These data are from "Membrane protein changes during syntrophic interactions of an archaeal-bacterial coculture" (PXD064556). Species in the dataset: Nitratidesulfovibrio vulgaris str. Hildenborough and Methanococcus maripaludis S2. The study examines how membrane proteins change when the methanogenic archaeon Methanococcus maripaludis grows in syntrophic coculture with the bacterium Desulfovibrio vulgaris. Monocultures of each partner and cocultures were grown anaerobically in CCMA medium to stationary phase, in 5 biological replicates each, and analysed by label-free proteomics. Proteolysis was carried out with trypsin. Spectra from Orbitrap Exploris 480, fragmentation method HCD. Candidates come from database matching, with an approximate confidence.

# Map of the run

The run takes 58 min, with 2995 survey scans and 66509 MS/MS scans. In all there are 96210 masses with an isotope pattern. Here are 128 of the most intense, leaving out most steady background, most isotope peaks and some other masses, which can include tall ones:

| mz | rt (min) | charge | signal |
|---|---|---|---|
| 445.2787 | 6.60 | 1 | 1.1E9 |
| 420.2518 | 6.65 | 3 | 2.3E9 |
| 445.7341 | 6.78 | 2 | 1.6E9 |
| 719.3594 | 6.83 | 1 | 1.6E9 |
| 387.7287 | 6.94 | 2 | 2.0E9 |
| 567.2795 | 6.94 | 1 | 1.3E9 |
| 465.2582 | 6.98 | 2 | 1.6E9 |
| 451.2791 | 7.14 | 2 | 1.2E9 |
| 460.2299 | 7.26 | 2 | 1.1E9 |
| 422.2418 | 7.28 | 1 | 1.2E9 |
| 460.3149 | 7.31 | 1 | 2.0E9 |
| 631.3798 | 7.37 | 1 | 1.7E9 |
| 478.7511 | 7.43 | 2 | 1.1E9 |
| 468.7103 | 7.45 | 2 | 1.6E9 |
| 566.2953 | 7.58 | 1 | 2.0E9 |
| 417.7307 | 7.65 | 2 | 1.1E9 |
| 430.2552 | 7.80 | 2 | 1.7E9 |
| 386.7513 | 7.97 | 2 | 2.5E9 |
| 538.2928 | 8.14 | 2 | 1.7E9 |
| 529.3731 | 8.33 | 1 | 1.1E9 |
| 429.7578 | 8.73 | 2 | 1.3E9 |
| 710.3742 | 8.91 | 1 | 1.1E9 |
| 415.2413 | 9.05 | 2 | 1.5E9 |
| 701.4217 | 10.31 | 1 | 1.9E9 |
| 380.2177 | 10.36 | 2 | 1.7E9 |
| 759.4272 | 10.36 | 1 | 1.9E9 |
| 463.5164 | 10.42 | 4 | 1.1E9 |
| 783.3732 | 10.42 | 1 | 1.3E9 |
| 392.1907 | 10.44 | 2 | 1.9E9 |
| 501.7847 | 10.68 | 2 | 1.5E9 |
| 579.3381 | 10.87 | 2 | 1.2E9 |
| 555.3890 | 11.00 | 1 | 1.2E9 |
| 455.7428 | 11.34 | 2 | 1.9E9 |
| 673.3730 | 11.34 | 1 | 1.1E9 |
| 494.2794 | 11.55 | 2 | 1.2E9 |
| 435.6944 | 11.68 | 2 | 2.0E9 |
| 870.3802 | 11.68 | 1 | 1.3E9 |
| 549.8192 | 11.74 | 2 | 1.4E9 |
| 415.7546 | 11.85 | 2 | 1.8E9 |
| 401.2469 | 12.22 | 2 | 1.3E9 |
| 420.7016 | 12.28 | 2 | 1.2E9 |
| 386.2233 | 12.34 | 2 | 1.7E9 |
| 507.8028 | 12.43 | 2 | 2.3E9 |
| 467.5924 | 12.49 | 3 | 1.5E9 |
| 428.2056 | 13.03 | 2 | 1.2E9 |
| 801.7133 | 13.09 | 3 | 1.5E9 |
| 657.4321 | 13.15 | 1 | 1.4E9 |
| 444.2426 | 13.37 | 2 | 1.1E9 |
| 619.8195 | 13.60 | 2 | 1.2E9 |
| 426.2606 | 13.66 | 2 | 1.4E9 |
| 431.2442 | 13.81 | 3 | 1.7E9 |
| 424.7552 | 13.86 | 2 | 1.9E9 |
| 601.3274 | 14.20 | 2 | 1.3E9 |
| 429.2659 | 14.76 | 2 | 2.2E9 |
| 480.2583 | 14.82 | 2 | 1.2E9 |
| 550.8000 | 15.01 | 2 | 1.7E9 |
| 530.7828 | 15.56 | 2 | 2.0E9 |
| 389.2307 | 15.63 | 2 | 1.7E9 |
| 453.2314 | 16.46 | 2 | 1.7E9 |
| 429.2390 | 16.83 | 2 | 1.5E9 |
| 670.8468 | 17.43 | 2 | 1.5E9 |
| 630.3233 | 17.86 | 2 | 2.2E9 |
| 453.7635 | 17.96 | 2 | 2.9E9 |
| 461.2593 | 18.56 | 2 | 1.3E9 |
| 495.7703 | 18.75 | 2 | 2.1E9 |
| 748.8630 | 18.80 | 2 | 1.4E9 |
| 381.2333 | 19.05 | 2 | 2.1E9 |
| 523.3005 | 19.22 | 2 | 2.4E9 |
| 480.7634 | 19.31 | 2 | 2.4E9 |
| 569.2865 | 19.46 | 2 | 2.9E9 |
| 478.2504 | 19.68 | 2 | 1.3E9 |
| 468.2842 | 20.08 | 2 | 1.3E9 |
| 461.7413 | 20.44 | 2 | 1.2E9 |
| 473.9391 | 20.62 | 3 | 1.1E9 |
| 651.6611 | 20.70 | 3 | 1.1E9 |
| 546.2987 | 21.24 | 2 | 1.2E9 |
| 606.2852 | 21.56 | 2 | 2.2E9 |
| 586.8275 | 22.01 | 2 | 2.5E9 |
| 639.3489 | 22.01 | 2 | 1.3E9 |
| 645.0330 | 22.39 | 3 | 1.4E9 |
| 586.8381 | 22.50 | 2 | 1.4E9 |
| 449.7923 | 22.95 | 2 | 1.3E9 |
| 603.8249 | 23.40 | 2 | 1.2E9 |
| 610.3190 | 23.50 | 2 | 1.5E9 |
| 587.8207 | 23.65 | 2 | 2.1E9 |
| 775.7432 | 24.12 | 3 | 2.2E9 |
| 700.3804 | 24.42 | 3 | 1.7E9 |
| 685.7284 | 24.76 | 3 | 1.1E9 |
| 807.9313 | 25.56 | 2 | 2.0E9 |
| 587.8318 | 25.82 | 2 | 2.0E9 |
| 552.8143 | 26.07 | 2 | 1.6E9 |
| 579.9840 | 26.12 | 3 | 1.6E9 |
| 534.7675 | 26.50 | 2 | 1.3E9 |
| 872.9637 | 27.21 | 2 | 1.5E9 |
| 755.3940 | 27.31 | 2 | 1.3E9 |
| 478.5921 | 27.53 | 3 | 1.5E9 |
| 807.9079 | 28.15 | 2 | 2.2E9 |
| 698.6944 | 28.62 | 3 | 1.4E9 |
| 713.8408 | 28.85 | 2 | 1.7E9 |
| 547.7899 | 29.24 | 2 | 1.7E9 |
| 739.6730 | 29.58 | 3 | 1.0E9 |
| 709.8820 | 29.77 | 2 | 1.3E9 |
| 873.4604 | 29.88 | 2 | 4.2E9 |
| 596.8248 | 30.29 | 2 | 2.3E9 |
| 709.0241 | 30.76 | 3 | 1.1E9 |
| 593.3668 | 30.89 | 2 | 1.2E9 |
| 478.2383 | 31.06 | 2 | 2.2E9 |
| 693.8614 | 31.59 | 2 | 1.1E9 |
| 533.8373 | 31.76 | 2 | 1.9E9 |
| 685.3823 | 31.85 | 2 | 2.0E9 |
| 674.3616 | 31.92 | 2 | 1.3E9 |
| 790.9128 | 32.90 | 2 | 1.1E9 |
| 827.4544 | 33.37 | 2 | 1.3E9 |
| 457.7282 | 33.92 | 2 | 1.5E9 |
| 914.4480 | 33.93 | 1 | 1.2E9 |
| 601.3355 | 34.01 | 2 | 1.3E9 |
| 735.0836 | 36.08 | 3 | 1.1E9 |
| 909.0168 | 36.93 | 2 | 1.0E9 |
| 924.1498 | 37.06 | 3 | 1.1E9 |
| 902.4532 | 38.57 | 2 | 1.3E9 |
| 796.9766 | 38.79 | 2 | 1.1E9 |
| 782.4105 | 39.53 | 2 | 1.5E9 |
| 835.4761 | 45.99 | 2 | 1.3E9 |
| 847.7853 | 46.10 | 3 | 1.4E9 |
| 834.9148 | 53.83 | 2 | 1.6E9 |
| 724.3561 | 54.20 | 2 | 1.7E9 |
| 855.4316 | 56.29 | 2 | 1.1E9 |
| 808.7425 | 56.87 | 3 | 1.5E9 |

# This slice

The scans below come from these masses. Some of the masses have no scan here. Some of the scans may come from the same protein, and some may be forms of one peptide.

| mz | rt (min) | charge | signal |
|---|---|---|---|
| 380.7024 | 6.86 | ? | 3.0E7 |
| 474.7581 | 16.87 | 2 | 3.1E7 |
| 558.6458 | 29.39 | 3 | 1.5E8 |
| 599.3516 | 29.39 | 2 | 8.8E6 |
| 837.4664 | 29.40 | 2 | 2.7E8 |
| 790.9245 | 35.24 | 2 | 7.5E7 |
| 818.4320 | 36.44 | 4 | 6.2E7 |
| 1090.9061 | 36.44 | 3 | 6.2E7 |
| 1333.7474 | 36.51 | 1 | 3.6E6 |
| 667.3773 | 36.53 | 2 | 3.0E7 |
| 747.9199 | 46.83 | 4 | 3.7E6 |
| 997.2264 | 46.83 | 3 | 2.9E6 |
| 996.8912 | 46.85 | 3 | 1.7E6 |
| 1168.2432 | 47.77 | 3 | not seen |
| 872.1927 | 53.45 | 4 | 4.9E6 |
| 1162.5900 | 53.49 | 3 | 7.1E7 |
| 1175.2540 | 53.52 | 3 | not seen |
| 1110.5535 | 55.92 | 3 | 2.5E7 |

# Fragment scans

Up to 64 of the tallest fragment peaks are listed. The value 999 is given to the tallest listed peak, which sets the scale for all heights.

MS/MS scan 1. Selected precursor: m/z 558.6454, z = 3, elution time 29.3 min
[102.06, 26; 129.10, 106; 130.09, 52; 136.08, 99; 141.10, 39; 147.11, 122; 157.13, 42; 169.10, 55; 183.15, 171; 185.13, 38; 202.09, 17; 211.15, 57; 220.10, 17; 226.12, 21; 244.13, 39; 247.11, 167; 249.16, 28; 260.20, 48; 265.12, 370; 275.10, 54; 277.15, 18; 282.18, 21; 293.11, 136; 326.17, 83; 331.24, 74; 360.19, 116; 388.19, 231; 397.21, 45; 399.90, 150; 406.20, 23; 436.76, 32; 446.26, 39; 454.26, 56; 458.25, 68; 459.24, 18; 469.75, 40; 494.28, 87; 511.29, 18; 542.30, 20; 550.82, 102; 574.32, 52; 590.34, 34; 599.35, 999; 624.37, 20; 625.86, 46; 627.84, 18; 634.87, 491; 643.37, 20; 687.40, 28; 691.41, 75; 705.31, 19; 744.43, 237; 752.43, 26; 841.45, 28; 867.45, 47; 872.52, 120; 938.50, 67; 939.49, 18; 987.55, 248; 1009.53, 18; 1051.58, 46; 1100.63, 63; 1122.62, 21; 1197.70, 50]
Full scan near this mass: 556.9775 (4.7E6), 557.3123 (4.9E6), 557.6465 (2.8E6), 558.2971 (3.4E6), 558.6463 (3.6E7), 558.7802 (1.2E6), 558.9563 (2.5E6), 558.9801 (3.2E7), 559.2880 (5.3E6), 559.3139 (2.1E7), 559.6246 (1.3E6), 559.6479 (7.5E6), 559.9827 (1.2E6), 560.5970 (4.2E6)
First choice: EYIAPIDKGIQDALK (very strong, 99%)
Source protein: Elongation factor G (fusA, Q72CI3, Nitratidesulfovibrio vulgaris)
Peaks accounted for: a1 102.06, y1-H2O 129.10, y1-NH3 130.09, Imm-Y 136.08, internal AP-CO 141.10, y1 147.11, internal IA-CO 157.13, internal AP 169.10, internal PI-CO 183.15, internal IA 185.13, internal PI 211.15, internal DK 244.13, internal YI-CO 249.16, y2 260.20, a2 265.12, b2-H2O 275.10, internal YI 277.15, internal IAP 282.18, b2 293.11, internal PID 326.17, y3 331.24, b3-H2O 388.19, internal APID 397.21, b3 406.20, y8^2 436.76, y4 446.26, internal PIDK 454.26, y9^2 494.28, internal PIDKG 511.29, b10-NH3^2 542.30, y10^2 550.82, y5 574.32, y11-H2O^2 590.34, y11^2 599.35, internal PIDKGI 624.37, y12-H2O^2 625.86, y12^2 634.87, y6 687.40, y13^2 691.41, y7 744.43, y8 872.52, y9 987.55, y10 1100.63, y11 1197.70

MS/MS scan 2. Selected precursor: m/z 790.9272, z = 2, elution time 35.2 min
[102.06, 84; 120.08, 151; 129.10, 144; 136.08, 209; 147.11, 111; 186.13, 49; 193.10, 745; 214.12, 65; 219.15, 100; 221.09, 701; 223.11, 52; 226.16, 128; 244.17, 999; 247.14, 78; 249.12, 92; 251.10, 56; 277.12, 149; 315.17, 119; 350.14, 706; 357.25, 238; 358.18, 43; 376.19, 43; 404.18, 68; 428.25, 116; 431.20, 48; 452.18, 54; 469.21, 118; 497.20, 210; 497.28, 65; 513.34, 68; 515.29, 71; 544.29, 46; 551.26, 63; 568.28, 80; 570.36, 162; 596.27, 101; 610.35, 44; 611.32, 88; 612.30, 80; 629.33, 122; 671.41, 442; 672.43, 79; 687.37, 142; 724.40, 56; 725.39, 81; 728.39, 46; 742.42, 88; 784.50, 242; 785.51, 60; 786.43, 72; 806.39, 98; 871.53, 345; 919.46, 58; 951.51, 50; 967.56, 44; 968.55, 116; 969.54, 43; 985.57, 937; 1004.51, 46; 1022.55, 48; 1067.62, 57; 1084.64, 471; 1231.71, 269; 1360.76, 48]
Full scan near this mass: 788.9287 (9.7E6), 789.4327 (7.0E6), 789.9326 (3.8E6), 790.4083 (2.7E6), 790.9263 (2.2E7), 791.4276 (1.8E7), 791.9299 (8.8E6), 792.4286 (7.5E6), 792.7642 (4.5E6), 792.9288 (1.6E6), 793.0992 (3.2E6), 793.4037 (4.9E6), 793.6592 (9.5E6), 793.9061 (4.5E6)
First choice: GYEFVNSITGGVIPK (very strong, 99%)
Source protein: Elongation factor G (fusA, Q72CI3, Nitratidesulfovibrio vulgaris)
Peaks accounted for: Imm-E 102.06, Imm-F 120.08, y1-H2O 129.10, Imm-Y 136.08, y1 147.11, internal VN-CO 186.13, a2 193.10, internal VN 214.12, internal FV-CO 219.15, b2 221.09, y2-H2O 226.16, y2 244.17, internal FV 247.14, internal EF-CO 249.12, internal EF 277.12, internal NSI 315.17, b3 350.14, y3 357.25, internal EFV-H2O 358.18, internal EFV 376.19, a4 469.21, b4 497.20, y5 513.34, a5 568.28, y6 570.36, b5 596.27, y7 671.41, y8 784.50, y9 871.53, y10-H2O 967.56, y10-NH3 968.55, y10 985.57, y11-NH3 1067.62, y11 1084.64, y12 1231.71, y13 1360.76

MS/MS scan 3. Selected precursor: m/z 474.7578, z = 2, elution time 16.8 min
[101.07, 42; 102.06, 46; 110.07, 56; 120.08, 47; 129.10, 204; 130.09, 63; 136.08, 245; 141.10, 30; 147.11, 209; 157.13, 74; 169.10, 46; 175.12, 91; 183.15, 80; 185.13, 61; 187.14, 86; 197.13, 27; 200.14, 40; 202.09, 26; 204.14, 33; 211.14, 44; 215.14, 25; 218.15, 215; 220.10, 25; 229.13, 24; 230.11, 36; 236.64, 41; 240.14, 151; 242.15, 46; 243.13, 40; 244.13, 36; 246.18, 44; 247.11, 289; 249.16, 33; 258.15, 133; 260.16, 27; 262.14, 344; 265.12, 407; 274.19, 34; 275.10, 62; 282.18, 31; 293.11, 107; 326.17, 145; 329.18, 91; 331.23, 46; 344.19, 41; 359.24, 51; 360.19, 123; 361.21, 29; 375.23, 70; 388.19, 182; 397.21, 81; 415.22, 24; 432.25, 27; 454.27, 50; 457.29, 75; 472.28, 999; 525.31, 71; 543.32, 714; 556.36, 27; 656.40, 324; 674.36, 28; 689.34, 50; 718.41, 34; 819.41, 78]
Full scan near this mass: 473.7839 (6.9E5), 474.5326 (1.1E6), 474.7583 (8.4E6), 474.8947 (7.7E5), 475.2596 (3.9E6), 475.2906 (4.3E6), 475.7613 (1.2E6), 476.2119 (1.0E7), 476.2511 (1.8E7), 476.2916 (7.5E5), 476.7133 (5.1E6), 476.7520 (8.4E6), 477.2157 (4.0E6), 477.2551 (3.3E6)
Relative to scan 1, this peptide measures about 725.41 Da lighter. The peaks in common include scan 1's b2 and y1. Moved by the same mass, divided by the ion's charge: scan 1's y9 to 262.14 (y2 here), y10 to 375.23 (y3 here), y11 to 472.28 (y4 here), y11^2 to 236.64 (y4^2 here).
First choice: EYIAPIDK (very strong, 99%)
Source protein: Elongation factor G (fusA, Q72CI3, Nitratidesulfovibrio vulgaris)
Peaks accounted for: a1 102.06, y1-H2O 129.10, y1-NH3 130.09, Imm-Y 136.08, internal AP-CO 141.10, y1 147.11, internal IA-CO 157.13, internal AP 169.10, internal PI-CO 183.15, internal IA 185.13, internal PI 211.14, y4^2 236.64, y2-H2O 244.13, y2 262.14, a2 265.12, b2-H2O 275.10, internal IAP 282.18, b2 293.11, internal PID 326.17, y3 375.23, b3-H2O 388.19, internal APID 397.21, y4-H2O 454.27, y4 472.28, y5-H2O 525.31, y5 543.32, y6 656.40

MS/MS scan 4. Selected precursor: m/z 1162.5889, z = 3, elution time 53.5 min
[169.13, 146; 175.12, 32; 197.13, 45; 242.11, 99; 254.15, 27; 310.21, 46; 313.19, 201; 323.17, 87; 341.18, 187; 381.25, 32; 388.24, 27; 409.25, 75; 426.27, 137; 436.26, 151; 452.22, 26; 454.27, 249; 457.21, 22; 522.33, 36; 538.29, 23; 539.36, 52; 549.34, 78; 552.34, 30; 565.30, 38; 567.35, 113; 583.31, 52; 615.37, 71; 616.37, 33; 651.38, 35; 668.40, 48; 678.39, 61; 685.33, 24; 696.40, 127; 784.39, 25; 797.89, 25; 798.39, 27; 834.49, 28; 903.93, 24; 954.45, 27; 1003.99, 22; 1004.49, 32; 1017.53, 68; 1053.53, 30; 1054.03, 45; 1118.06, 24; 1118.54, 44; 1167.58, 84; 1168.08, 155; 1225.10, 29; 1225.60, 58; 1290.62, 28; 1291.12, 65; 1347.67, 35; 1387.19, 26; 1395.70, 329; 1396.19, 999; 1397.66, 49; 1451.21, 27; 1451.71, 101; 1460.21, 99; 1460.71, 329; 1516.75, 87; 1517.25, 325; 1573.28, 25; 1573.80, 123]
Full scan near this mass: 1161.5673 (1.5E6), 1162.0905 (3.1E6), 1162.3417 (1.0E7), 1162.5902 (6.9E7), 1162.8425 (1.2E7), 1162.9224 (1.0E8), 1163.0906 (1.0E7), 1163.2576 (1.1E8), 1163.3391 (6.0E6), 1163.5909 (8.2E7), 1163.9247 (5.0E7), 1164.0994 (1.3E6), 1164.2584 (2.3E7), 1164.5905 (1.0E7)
First choice: SGPVLLEPIMDVEVVTPDEYLGDVMGDLNGRR (very strong, 99%)
Source protein: Elongation factor G (fusA, Q72CI3, Nitratidesulfovibrio vulgaris)
Peaks accounted for: internal PV-CO 169.13, y1 175.12, internal PV 197.13, b3 242.11, internal GPV 254.15, internal PVL 310.21, a4 313.19, b4-H2O 323.17, b4 341.18, y3 388.24, a5 426.27, b5-H2O 436.26, b5 454.27, internal PIMD 457.21, a6 539.36, b6-H2O 549.34, internal PVLLE 552.34, b6 567.35, y5 615.37, a7 668.40, b7-H2O 678.39, internal PIMDVE 685.33, b7 696.40, y14^2 797.89, y14^2 M+1 798.39, y16^2 903.93, y17^2 954.45, y18^2 1003.99, y18^2 M+1 1004.49, y9 1017.53, y19^2 1053.53, y20^2 1118.06, y21^2 1167.58, y21^2 M+1 1168.08, y22^2 1225.10, y22^2 M+1 1225.60, y23^2 1290.62, y23^2 M+1 1291.12, y25-NH3^2 1387.19, y25^2 1395.70, y25^2 M+1 1396.19, y26-H2O^2 1451.21, y26-NH3^2 1451.71, y26^2 1460.21, y26^2 M+1 1460.71, y27^2 1516.75, y28^2 1573.28

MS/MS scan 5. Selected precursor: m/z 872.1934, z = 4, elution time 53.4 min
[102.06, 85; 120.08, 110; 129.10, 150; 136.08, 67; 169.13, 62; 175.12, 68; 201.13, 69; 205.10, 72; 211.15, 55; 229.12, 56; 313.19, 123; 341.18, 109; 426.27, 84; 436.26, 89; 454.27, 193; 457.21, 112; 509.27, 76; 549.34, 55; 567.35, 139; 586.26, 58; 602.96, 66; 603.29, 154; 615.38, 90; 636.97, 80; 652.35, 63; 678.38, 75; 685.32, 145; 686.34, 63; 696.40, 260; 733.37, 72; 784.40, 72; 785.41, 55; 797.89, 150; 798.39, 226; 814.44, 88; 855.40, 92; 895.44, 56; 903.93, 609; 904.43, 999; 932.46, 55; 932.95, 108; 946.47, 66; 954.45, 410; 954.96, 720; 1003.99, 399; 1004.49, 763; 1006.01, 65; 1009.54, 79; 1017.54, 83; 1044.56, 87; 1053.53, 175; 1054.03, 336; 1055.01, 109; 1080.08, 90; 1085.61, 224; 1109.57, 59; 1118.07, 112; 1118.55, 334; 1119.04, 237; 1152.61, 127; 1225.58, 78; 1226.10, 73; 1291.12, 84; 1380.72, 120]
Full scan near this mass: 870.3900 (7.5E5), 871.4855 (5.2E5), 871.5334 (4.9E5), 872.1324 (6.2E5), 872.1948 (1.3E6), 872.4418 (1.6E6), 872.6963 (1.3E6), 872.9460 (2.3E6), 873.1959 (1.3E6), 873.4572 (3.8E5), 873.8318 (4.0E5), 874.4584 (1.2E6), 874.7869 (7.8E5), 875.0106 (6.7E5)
Same neutral mass as scan 4, at another charge and at about the same time. Shared peaks include scan 4's y1, y5, y9, y14^2, y16^2, y17^2, y18^2 and y19^2.
First choice: SGPVLLEPIMDVEVVTPDEYLGDVMGDLNGRR (strong, 90%)
Source protein: Elongation factor G (fusA, Q72CI3, Nitratidesulfovibrio vulgaris)
Peaks accounted for: Imm-E 102.06, Imm-Y 136.08, y1 175.12, a4 313.19, b4 341.18, a5 426.27, b5-H2O 436.26, b5 454.27, internal PIMD 457.21, y9^2 509.27, b6-H2O 549.34, b6 567.35, y16^3 602.96, y5 615.38, b7-H2O 678.38, internal PIMDVE 685.32, b7 696.40, y13^2 733.37, y14^2 797.89, y14^2 M+1 798.39, y15^2 855.40, y16^2 903.93, y16^2 M+1 904.43, y17^2 954.45, y17^2 M+1 954.96, y18^2 1003.99, y18^2 M+1 1004.49, y9 1017.54, y19^2 1053.53, y19^2 M+1 1054.03, b11 1152.61, b13 1380.72

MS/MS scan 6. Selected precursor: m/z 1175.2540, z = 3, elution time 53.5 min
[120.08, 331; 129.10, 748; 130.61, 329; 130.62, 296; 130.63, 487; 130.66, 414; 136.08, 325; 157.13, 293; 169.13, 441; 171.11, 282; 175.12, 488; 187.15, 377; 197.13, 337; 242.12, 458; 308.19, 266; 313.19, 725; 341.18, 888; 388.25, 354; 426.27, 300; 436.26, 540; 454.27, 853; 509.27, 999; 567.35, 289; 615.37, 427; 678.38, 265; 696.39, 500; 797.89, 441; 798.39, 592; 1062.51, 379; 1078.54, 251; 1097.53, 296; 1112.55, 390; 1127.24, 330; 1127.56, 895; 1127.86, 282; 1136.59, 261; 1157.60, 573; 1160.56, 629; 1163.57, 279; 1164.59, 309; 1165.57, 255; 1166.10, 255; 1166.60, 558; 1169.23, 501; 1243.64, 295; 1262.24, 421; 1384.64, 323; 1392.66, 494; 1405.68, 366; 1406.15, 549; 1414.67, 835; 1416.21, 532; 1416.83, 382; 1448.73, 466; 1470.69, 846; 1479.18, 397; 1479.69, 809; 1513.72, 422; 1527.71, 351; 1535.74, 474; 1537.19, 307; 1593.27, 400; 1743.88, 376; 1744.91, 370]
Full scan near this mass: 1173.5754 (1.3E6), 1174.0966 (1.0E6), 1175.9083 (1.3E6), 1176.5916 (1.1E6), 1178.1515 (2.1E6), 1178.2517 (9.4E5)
First choice: SGPVLLEPIM(+15.99)DVEVVTPDEYLGDVMGDLNGRR plus a sodium ion in place of a proton (+21.982 Da), site not determined (very weak, 30%); other (moderate, 70%)
Source protein: Elongation factor G (fusA, Q72CI3, Nitratidesulfovibrio vulgaris), if the peptide is right
Peaks accounted for: Imm-Y 136.08, y1 175.12, b3 242.12, y5^2 308.19, a4 313.19, b4 341.18, y3 388.25, a5 426.27, b5-H2O 436.26, b5 454.27, y9^2 509.27, b6 567.35, y5 615.37, b7-H2O 678.38, b7 696.39, y14^2 797.89, y14^2 M+1 798.39, prec-H2O^3 1169.23, y25-H2O^2 1405.68, y25-NH3^2 1406.15, y25^2 1414.67, y26-NH3^2 1470.69, y26^2 1479.18, y26^2 M+1 1479.69, y27^2 1535.74

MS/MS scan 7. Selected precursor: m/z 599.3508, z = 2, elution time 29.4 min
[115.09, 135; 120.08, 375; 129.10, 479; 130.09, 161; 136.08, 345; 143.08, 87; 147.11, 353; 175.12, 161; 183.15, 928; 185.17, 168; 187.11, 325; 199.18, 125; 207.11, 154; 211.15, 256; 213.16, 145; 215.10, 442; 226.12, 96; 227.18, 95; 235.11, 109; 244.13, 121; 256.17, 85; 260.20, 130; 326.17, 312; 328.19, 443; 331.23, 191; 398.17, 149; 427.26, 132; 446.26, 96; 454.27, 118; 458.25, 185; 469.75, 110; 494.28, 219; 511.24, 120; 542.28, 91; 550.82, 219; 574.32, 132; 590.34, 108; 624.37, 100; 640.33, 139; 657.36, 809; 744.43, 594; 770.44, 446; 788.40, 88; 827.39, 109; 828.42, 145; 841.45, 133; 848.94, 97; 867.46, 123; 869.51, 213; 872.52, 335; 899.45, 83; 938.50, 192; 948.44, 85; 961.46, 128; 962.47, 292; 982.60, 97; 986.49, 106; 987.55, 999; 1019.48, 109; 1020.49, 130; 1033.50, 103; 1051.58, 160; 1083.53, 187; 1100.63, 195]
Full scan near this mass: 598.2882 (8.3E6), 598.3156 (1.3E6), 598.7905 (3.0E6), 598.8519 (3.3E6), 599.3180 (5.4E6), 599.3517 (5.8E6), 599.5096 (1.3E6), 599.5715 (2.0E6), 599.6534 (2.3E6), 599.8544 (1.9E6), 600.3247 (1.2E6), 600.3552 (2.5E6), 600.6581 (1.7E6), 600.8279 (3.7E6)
Against scan 1, the neutral mass is about 476.23 Da lighter. The two peak together, so the shorter may have broken off the longer in the ion source. The peaks in common include scan 1's y4, y5, y7, y8, y9, y9^2, y10 and y10^2.
First choice: PIDKGIQDALK (very strong, 99%)
Source protein: Elongation factor G (fusA, Q72CI3, Nitratidesulfovibrio vulgaris)
Peaks accounted for: y1-H2O 129.10, y1-NH3 130.09, y1 147.11, a2 183.15, b2 211.15, y2 260.20, b3 326.17, y3 331.23, y4 446.26, b4 454.27, b9^2 469.75, y9^2 494.28, y10^2 550.82, y5 574.32, prec-H2O^2 590.34, b6 624.37, y7 744.43, b8 867.46, y8 872.52, b9 938.50, y9 987.55, b10 1051.58, y10 1100.63

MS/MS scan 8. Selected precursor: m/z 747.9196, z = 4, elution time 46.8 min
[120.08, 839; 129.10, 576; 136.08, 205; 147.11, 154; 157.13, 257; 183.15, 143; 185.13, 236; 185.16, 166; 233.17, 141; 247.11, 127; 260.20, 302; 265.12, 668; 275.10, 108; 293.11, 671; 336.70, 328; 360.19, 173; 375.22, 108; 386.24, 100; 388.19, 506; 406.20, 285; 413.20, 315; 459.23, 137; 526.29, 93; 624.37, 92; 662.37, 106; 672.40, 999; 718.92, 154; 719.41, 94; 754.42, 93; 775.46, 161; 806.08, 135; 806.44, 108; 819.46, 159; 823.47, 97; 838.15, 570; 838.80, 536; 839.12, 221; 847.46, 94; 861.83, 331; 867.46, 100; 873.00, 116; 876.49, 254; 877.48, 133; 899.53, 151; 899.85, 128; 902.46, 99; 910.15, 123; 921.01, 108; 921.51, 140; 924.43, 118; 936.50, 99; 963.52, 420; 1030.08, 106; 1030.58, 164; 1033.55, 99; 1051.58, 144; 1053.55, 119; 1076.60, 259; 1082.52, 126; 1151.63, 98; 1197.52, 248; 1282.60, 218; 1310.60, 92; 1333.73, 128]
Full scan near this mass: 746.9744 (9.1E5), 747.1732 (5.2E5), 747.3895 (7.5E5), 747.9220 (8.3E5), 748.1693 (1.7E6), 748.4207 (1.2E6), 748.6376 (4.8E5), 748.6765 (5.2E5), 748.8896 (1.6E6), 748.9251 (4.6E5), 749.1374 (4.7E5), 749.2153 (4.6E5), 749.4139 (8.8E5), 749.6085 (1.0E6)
Against scan 1, this peptide measures about 1314.73 Da heavier. Recurring here: scan 1's b2, b3, y1 and y2. Shifted by that mass, divided by the ion's charge: scan 1's y9^2 to 1151.63 (y22^2 here).
First choice: EYIAPIDKGIQDALKSGILSGFPTVDIK (very strong, 99%)
Source protein: Elongation factor G (fusA, Q72CI3, Nitratidesulfovibrio vulgaris)
Peaks accounted for: Imm-F 120.08, y1-H2O 129.10, Imm-Y 136.08, y1 147.11, internal IA-CO 157.13, internal IA 185.13, y2 260.20, a2 265.12, b2-H2O 275.10, b2 293.11, y6^2 336.70, y3 375.22, internal LKSG 386.24, b3-H2O 388.19, b3 406.20, internal PTVD 413.20, b4-H2O 459.23, internal PTVDI 526.29, y6 672.40, y7 819.46, y24^3 838.15, b24^3 839.12, y25^3 861.83, y8 876.49, y18-NH3^2 936.50, y9 963.52, y20^2 1030.08, y20^2 M+1 1030.58, y10 1076.60, y22^2 1151.63, y13 1333.73

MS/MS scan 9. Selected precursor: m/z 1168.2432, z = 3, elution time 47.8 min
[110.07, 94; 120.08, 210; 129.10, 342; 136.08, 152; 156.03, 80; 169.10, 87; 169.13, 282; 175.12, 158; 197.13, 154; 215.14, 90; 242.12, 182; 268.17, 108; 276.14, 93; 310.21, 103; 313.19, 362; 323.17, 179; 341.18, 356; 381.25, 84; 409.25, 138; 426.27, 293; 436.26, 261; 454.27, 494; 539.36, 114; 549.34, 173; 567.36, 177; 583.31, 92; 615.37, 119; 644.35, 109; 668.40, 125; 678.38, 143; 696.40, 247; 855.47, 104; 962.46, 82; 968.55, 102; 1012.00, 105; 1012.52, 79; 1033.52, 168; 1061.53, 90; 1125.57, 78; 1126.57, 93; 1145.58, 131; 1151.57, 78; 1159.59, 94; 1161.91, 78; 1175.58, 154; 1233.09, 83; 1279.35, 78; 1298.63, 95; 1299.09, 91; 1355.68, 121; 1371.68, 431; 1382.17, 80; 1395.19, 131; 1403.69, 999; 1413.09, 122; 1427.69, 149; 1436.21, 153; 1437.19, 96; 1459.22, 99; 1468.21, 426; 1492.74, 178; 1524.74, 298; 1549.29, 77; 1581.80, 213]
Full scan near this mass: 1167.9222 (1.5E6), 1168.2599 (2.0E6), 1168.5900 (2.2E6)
First choice: SGPVLLEPIMDVEVVTPDEYLGDVM(+15.99)GDLNGRR selected as M+1 (strong, 85%); other (very weak, 15%)
Source protein: Elongation factor G (fusA, Q72CI3, Nitratidesulfovibrio vulgaris)
Peaks accounted for: Imm-Y 136.08, internal PV-CO 169.13, y1 175.12, internal PV 197.13, b3 242.12, internal PVL 310.21, a4 313.19, b4-H2O 323.17, b4 341.18, a5 426.27, b5-H2O 436.26, b5 454.27, a6 539.36, b6-H2O 549.34, b6 567.36, y5 615.37, a7 668.40, b7-H2O 678.38, b7 696.40, y17^2 962.46, y18^2 1012.00, y9 1033.52, y19^2 1061.53, prec-H2O^3 1161.91, y21^2 1175.58, y22^2 1233.09, y23^2 1298.63, y25-CH4SO^2 1371.68, y25-NH3^2 1395.19, y25^2 1403.69, y26-CH4SO^2 1436.21, y26-H2O^2 1459.22, y26^2 1468.21, y27-CH4SO^2 1492.74, y27^2 1524.74

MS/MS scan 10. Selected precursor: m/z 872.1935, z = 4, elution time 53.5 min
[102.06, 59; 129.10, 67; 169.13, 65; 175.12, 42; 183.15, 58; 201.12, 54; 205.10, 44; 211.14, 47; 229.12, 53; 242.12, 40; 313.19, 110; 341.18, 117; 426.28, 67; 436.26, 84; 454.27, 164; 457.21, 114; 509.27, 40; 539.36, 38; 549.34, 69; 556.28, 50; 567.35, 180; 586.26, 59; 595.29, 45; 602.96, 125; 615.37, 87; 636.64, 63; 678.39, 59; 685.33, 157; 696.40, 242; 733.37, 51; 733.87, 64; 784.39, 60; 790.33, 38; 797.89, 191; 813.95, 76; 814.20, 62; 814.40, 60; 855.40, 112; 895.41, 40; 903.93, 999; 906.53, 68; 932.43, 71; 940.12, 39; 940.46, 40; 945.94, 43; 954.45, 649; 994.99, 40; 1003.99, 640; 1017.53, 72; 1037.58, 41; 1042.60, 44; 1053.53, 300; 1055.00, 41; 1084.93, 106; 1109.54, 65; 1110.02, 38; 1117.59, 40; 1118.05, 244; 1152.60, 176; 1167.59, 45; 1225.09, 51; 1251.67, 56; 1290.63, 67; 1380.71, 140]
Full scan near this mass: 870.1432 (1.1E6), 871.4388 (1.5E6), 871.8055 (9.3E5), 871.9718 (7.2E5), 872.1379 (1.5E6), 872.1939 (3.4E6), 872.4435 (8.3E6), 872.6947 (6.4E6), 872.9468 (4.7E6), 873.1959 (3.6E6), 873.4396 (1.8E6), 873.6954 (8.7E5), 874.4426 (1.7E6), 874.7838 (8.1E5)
Same neutral mass as scan 4, at another charge and at about the same time. Recurring here: that scan's y16^2, y17^2, y18^2, y19^2, y20^2, y21^2, y22^2 and y23^2.
First choice: SGPVLLEPIMDVEVVTPDEYLGDVMGDLNGRR (very strong, 99%)
Source protein: Elongation factor G (fusA, Q72CI3, Nitratidesulfovibrio vulgaris)
Peaks accounted for: Imm-E 102.06, y1 175.12, internal PI-CO 183.15, internal VT 201.12, internal PI 211.14, internal VE 229.12, b3 242.12, a4 313.19, b4 341.18, a5 426.28, b5-H2O 436.26, b5 454.27, internal PIMD 457.21, y9^2 509.27, b6-H2O 549.34, internal PIMDV 556.28, b6 567.35, y11^2 595.29, y16^3 602.96, y5 615.37, y17^3 636.64, b7-H2O 678.39, internal PIMDVE 685.33, b7 696.40, y13^2 733.37, y13^2 M+1 733.87, y14^2 797.89, y15^2 855.40, y16-NH3^2 895.41, y16^2 903.93, b9 906.53, y17-NH3^2 945.94, y17^2 954.45, y18-H2O^2 994.99, y18^2 1003.99, y9 1017.53, b10 1037.58, y19^2 1053.53, y20-NH3^2 1109.54, y20^2 1118.05, b11 1152.60, y21^2 1167.59, y22^2 1225.09, b12 1251.67, y23^2 1290.63, b13 1380.71

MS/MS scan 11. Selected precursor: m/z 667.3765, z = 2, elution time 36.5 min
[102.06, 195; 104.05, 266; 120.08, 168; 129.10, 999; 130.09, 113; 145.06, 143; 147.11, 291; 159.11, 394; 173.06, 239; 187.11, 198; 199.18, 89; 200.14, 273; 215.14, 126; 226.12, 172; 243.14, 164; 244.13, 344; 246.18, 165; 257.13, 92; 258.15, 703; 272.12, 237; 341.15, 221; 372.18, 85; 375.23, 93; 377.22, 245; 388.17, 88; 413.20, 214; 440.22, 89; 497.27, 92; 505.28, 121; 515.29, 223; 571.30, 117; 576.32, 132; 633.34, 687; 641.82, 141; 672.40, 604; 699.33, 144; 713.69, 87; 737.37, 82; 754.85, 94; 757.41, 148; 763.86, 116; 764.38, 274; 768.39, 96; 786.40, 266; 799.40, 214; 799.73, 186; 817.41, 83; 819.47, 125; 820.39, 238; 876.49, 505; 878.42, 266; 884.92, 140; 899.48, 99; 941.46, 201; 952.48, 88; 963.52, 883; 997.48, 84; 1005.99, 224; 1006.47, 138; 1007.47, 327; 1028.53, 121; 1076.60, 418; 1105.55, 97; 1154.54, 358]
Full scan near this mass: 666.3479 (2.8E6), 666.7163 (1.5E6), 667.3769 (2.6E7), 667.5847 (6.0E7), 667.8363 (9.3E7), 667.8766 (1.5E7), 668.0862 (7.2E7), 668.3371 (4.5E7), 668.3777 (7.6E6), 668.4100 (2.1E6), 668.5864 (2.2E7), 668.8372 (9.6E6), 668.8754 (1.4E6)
Compared with scan 8, this peptide measures about 1654.91 Da lighter. Shared peaks include that scan's y1, y3, y6, y7, y8, y9 and y10.
First choice: SGILSGFPTVDIK (very strong, 99%)
Source protein: Elongation factor G (fusA, Q72CI3, Nitratidesulfovibrio vulgaris)
Peaks accounted for: Imm-F 120.08, y1-H2O 129.10, y1-NH3 130.09, b2 145.06, y1 147.11, b3 258.15, y3 375.23, internal PTVD 413.20, b6-H2O 497.27, b6 515.29, y6 672.40, y7 819.47, y8 876.49, y9 963.52, y10 1076.60
Probably mixed in: DGVSVAKEIELEDKFENMGAQMVK, charge 4, m/z 667.59; its peaks: b2 173.06, y2 246.18, b3 272.12, y3 377.22, y4 505.28, y5 576.32, y6 633.34, y7 764.38, b8 786.40, y8 878.42, b9 899.48, y9 1007.47, b10 1028.53, y10 1154.54

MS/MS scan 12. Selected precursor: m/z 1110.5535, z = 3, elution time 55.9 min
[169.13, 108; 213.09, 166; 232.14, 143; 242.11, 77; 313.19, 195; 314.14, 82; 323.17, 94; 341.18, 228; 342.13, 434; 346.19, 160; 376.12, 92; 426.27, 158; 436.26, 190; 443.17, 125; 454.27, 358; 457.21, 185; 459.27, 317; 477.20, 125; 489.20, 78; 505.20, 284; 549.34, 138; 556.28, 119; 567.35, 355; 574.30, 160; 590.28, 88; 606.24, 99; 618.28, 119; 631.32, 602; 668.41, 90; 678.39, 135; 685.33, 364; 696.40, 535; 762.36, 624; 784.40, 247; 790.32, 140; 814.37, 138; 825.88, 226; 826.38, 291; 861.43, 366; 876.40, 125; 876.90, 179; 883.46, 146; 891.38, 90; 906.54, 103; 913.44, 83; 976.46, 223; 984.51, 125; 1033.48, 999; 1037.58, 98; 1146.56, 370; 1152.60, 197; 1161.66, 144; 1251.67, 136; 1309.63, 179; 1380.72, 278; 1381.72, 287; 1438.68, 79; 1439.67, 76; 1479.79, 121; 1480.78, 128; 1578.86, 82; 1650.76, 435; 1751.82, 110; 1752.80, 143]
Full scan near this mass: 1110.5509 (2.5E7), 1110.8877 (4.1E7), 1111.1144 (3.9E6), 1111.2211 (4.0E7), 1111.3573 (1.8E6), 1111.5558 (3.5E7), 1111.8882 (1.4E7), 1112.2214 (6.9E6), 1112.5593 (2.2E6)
Relative to scan 5, this peptide measures about 156.11 Da lighter. Recurring here: scan 5's b4, b5, b6, b7, b11 and b13. Shifted by that mass, divided by the ion's charge: that scan's y5 to 459.27 (y4 here), y9 to 861.43 (y8 here), y16^2 to 825.88 (y15^2 here), y17^2 to 876.40 (y16^2 here).
First choice: SGPVLLEPIMDVEVVTPDEYLGDVMGDLNGR (very strong, 99%)
Source protein: Elongation factor G (fusA, Q72CI3, Nitratidesulfovibrio vulgaris)
Peaks accounted for: internal PD 213.09, y2 232.14, b3 242.11, a4 313.19, internal TPD 314.14, b4-H2O 323.17, b4 341.18, internal PDE 342.13, y3 346.19, a5 426.27, b5-H2O 436.26, b5 454.27, internal PIMD 457.21, y4 459.27, internal PDEY 505.20, b6-H2O 549.34, y5-H2O 556.28, b6 567.35, y5 574.30, internal PDEYL 618.28, y6 631.32, b7-H2O 678.39, internal PIMDVE 685.33, b7 696.40, y7 762.36, y15^2 825.88, y15^2 M+1 826.38, y8 861.43, y16^2 876.40, y16^2 M+1 876.90, b9 906.54, y9 976.46, y10 1033.48, b10 1037.58, y11 1146.56, b11 1152.60, b12 1251.67, y12 1309.63, b13 1380.72, b13 M+1 1381.72, b14 1479.79, b14 M+1 1480.78, b15 1578.86, y15 1650.76

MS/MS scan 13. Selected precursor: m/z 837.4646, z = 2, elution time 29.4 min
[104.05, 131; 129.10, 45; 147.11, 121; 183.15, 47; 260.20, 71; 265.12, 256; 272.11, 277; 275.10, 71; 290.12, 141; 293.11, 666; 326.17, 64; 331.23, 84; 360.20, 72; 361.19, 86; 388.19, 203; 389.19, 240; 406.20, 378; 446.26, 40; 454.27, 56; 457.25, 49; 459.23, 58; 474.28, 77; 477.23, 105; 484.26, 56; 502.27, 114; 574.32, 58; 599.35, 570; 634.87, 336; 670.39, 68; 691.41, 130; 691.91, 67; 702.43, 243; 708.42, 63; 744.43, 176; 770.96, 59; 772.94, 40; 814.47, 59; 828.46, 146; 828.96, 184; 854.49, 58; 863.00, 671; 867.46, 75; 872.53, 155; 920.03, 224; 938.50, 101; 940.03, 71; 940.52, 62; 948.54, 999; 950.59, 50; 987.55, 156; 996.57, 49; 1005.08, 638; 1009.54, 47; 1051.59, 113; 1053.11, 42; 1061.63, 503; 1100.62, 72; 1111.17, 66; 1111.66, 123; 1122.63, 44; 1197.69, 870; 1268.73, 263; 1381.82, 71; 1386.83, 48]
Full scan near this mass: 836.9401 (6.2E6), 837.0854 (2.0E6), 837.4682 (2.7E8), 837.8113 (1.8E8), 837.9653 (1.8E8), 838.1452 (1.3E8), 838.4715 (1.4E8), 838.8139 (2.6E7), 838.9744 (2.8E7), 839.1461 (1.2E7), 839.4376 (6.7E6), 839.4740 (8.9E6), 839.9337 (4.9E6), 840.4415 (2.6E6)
Same neutral mass as scan 1, at another charge and at about the same time. Recurring here: that scan's y5, y7, y8, y9, y11, y11^2, y12^2 and y13^2.
First choice: EYIAPIDKGIQDALK (very strong, 99%)
Source protein: Elongation factor G (fusA, Q72CI3, Nitratidesulfovibrio vulgaris)
Peaks accounted for: y1-H2O 129.10, y1 147.11, y2 260.20, a2 265.12, b2-H2O 275.10, b2 293.11, internal PID 326.17, y3 331.23, b3-H2O 388.19, b3 406.20, y4 446.26, b4-H2O 459.23, b4 477.23, y5 574.32, y11^2 599.35, y12^2 634.87, y13^2 691.41, y7 744.43, y14^2 772.94, prec-H2O^2 828.46, prec-NH3^2 828.96, y8 872.53, y9 987.55, y11 1197.69, y12 1268.73, y13 1381.82
Probably mixed in: GTMVLLGNPSHPSLRPILVGQPAR, charge 3, m/z 837.48; its peaks: b3 290.12, b4 389.19, b5 502.27, y9 950.59

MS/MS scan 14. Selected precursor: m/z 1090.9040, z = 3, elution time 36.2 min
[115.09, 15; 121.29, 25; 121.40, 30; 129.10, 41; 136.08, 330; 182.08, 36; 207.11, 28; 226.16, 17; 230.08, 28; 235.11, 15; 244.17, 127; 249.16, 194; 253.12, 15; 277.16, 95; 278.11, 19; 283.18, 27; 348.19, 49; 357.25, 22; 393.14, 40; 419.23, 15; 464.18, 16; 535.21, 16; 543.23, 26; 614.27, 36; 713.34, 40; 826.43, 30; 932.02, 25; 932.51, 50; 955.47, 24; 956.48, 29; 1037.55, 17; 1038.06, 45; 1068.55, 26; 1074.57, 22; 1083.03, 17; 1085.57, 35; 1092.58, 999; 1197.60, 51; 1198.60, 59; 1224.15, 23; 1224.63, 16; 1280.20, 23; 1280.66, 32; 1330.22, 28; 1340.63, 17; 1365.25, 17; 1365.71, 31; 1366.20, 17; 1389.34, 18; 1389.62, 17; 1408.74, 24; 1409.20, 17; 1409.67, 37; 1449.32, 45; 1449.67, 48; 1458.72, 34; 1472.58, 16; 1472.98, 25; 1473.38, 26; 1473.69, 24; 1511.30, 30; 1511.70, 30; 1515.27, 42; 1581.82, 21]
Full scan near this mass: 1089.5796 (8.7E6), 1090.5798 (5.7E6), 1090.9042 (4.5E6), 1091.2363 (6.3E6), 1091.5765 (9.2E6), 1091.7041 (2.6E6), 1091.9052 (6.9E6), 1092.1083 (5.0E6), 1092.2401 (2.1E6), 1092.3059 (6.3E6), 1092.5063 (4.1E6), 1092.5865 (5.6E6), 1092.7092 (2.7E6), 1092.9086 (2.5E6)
First choice: GQYGHAVIEIEPNPGKGYEFVNSITGGVIPK (strong, 90%)
Source protein: Elongation factor G (fusA, Q72CI3, Nitratidesulfovibrio vulgaris)
Peaks accounted for: y1-H2O 129.10, Imm-Y 136.08, y2-H2O 226.16, y2 244.17, internal PGK 283.18, y3 357.25, b5 543.23, b6 614.27, b7 713.34, b8 826.43, y18^2 932.02, y18^2 M+1 932.51, b9 955.47, y20^2 1037.55, b10 1068.55, b11 1197.60, b11 M+1 1198.60

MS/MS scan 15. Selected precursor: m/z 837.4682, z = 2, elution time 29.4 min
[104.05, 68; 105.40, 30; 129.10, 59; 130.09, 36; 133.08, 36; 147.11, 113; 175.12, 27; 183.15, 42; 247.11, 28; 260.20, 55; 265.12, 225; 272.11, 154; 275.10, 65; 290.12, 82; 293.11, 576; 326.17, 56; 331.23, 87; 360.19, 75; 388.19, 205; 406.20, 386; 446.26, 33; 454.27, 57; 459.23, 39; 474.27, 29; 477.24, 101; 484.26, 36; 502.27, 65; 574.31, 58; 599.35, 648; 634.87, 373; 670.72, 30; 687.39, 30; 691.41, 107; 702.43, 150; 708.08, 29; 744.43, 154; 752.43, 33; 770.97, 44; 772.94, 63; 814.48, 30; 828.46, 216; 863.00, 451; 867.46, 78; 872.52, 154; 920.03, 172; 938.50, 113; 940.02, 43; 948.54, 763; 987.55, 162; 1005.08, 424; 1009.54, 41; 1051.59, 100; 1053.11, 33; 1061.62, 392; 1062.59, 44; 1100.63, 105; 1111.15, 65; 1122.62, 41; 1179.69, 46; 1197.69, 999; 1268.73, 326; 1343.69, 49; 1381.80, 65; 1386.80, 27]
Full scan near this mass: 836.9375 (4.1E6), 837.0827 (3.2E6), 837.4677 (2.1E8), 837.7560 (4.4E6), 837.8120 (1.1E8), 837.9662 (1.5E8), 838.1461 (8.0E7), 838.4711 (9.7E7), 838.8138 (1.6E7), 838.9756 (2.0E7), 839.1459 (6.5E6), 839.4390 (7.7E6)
Same precursor as scan 13 and at about the same time. Recurring here: that scan's y9, y11, y11^2, y12, y12^2, y13, y13^2 and y14^2.
First choice: EYIAPIDKGIQDALK (very strong, 99%)
Source protein: Elongation factor G (fusA, Q72CI3, Nitratidesulfovibrio vulgaris)
Peaks accounted for: y1-H2O 129.10, y1-NH3 130.09, y1 147.11, y2 260.20, a2 265.12, b2-H2O 275.10, b2 293.11, internal PID 326.17, y3 331.23, b3-H2O 388.19, b3 406.20, y4 446.26, internal PIDK 454.27, b4-H2O 459.23, b4 477.24, y11^2 599.35, y12^2 634.87, y13^2 691.41, y7 744.43, y14^2 772.94, prec-H2O^2 828.46, y8 872.52, y9 987.55, y10 1100.63, y11-H2O 1179.69, y11 1197.69, y12 1268.73, b12 1343.69, y13 1381.80

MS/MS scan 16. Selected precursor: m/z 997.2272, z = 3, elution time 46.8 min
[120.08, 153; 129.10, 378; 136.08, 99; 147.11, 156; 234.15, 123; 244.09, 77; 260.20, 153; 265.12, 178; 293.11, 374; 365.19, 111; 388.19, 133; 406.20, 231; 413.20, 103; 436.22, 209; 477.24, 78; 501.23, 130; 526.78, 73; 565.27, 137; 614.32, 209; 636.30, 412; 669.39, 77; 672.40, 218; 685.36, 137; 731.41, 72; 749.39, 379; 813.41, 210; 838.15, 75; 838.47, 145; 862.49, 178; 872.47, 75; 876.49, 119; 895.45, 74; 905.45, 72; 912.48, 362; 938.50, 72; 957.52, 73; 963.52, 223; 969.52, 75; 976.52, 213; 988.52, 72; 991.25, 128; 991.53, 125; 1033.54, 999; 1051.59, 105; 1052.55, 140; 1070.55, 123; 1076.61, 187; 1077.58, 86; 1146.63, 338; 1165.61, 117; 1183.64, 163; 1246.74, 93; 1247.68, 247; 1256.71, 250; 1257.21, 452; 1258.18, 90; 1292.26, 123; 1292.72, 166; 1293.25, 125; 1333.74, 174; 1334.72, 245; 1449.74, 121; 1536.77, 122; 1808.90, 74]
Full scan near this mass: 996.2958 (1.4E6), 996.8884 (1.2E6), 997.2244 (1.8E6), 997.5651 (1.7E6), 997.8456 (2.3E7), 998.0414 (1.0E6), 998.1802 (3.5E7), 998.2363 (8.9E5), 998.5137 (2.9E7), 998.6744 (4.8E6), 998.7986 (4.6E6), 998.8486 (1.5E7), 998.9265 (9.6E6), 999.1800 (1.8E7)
Against scan 8, the neutral mass is about 1.01 Da heavier. Shared peaks include that scan's b3, y1, y2, y6, y8, y9, y10 and y13.
First choice: EYIAPIDKGIQ(+0.98)DALKSGILSGFPTVDIK (moderate, 70%); EYIAPIDKGIQDALKSGILSGFPTVDIK selected as M+1 (very weak, 20%)
Source protein: Elongation factor G (fusA, Q72CI3, Nitratidesulfovibrio vulgaris)
Fragments explained for the leading candidate: Imm-F 120.08, y1-H2O 129.10, Imm-Y 136.08, y1 147.11, y2 260.20, a2 265.12, b2 293.11, b3-H2O 388.19, b3 406.20, b4 477.24, y6 672.40, b16^2 872.47, y8 876.49, b8-H2O 912.48, b18^2 957.52, y9 963.52, b9-H2O 969.52, y10 1076.61, b21-NH3^2 1077.58, y24^2 1257.21, y25^2 1292.72, y13 1333.74

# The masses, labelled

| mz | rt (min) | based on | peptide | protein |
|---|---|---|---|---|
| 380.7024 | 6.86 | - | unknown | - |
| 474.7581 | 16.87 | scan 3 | EYIAPIDK | fusA |
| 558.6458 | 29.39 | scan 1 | EYIAPIDKGIQDALK | fusA |
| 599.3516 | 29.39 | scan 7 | PIDKGIQDALK | fusA |
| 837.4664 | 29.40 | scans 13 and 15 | EYIAPIDKGIQDALK | fusA |
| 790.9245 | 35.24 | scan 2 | GYEFVNSITGGVIPK | fusA |
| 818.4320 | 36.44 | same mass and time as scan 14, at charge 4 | GQYGHAVIEIEPNPGKGYEFVNSITGGVIPK | fusA |
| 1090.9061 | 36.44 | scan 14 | GQYGHAVIEIEPNPGKGYEFVNSITGGVIPK | fusA |
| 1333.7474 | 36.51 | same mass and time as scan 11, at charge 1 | SGILSGFPTVDIK | fusA |
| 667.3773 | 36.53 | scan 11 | SGILSGFPTVDIK | fusA |
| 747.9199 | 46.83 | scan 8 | EYIAPIDKGIQDALKSGILSGFPTVDIK | fusA |
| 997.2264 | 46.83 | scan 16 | EYIAPIDKGIQ(+0.98)DALKSGILSGFPTVDIK (uncertain) | fusA |
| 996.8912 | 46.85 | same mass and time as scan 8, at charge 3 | EYIAPIDKGIQDALKSGILSGFPTVDIK | fusA |
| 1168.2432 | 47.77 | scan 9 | SGPVLLEPIMDVEVVTPDEYLGDVM(+15.99)GDLNGRR selected as M+1 | fusA |
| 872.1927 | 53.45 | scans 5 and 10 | SGPVLLEPIMDVEVVTPDEYLGDVMGDLNGRR | fusA |
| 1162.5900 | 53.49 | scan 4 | SGPVLLEPIMDVEVVTPDEYLGDVMGDLNGRR | fusA |
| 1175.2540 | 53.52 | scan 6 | SGPVLLEPIM(+15.99)DVEVVTPDEYLGDVMGDLNGRR with a sodium ion in place of a proton (+21.982 Da); the site is not settled (only a guess) | fusA, if the peptide is right |
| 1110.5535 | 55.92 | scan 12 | SGPVLLEPIMDVEVVTPDEYLGDVMGDLNGR | fusA |

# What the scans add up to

- Scans 1, 2, 3, 4, 5, 7, 8, 9, 10, 11, 12, 13, 14, 15 and 16: 9 peptides of Elongation factor G (fusA, Q72CI3, Nitratidesulfovibrio vulgaris). These scans cover residues 505-563 and 596-627 of its 691 residues. Scan 6 may belong here too.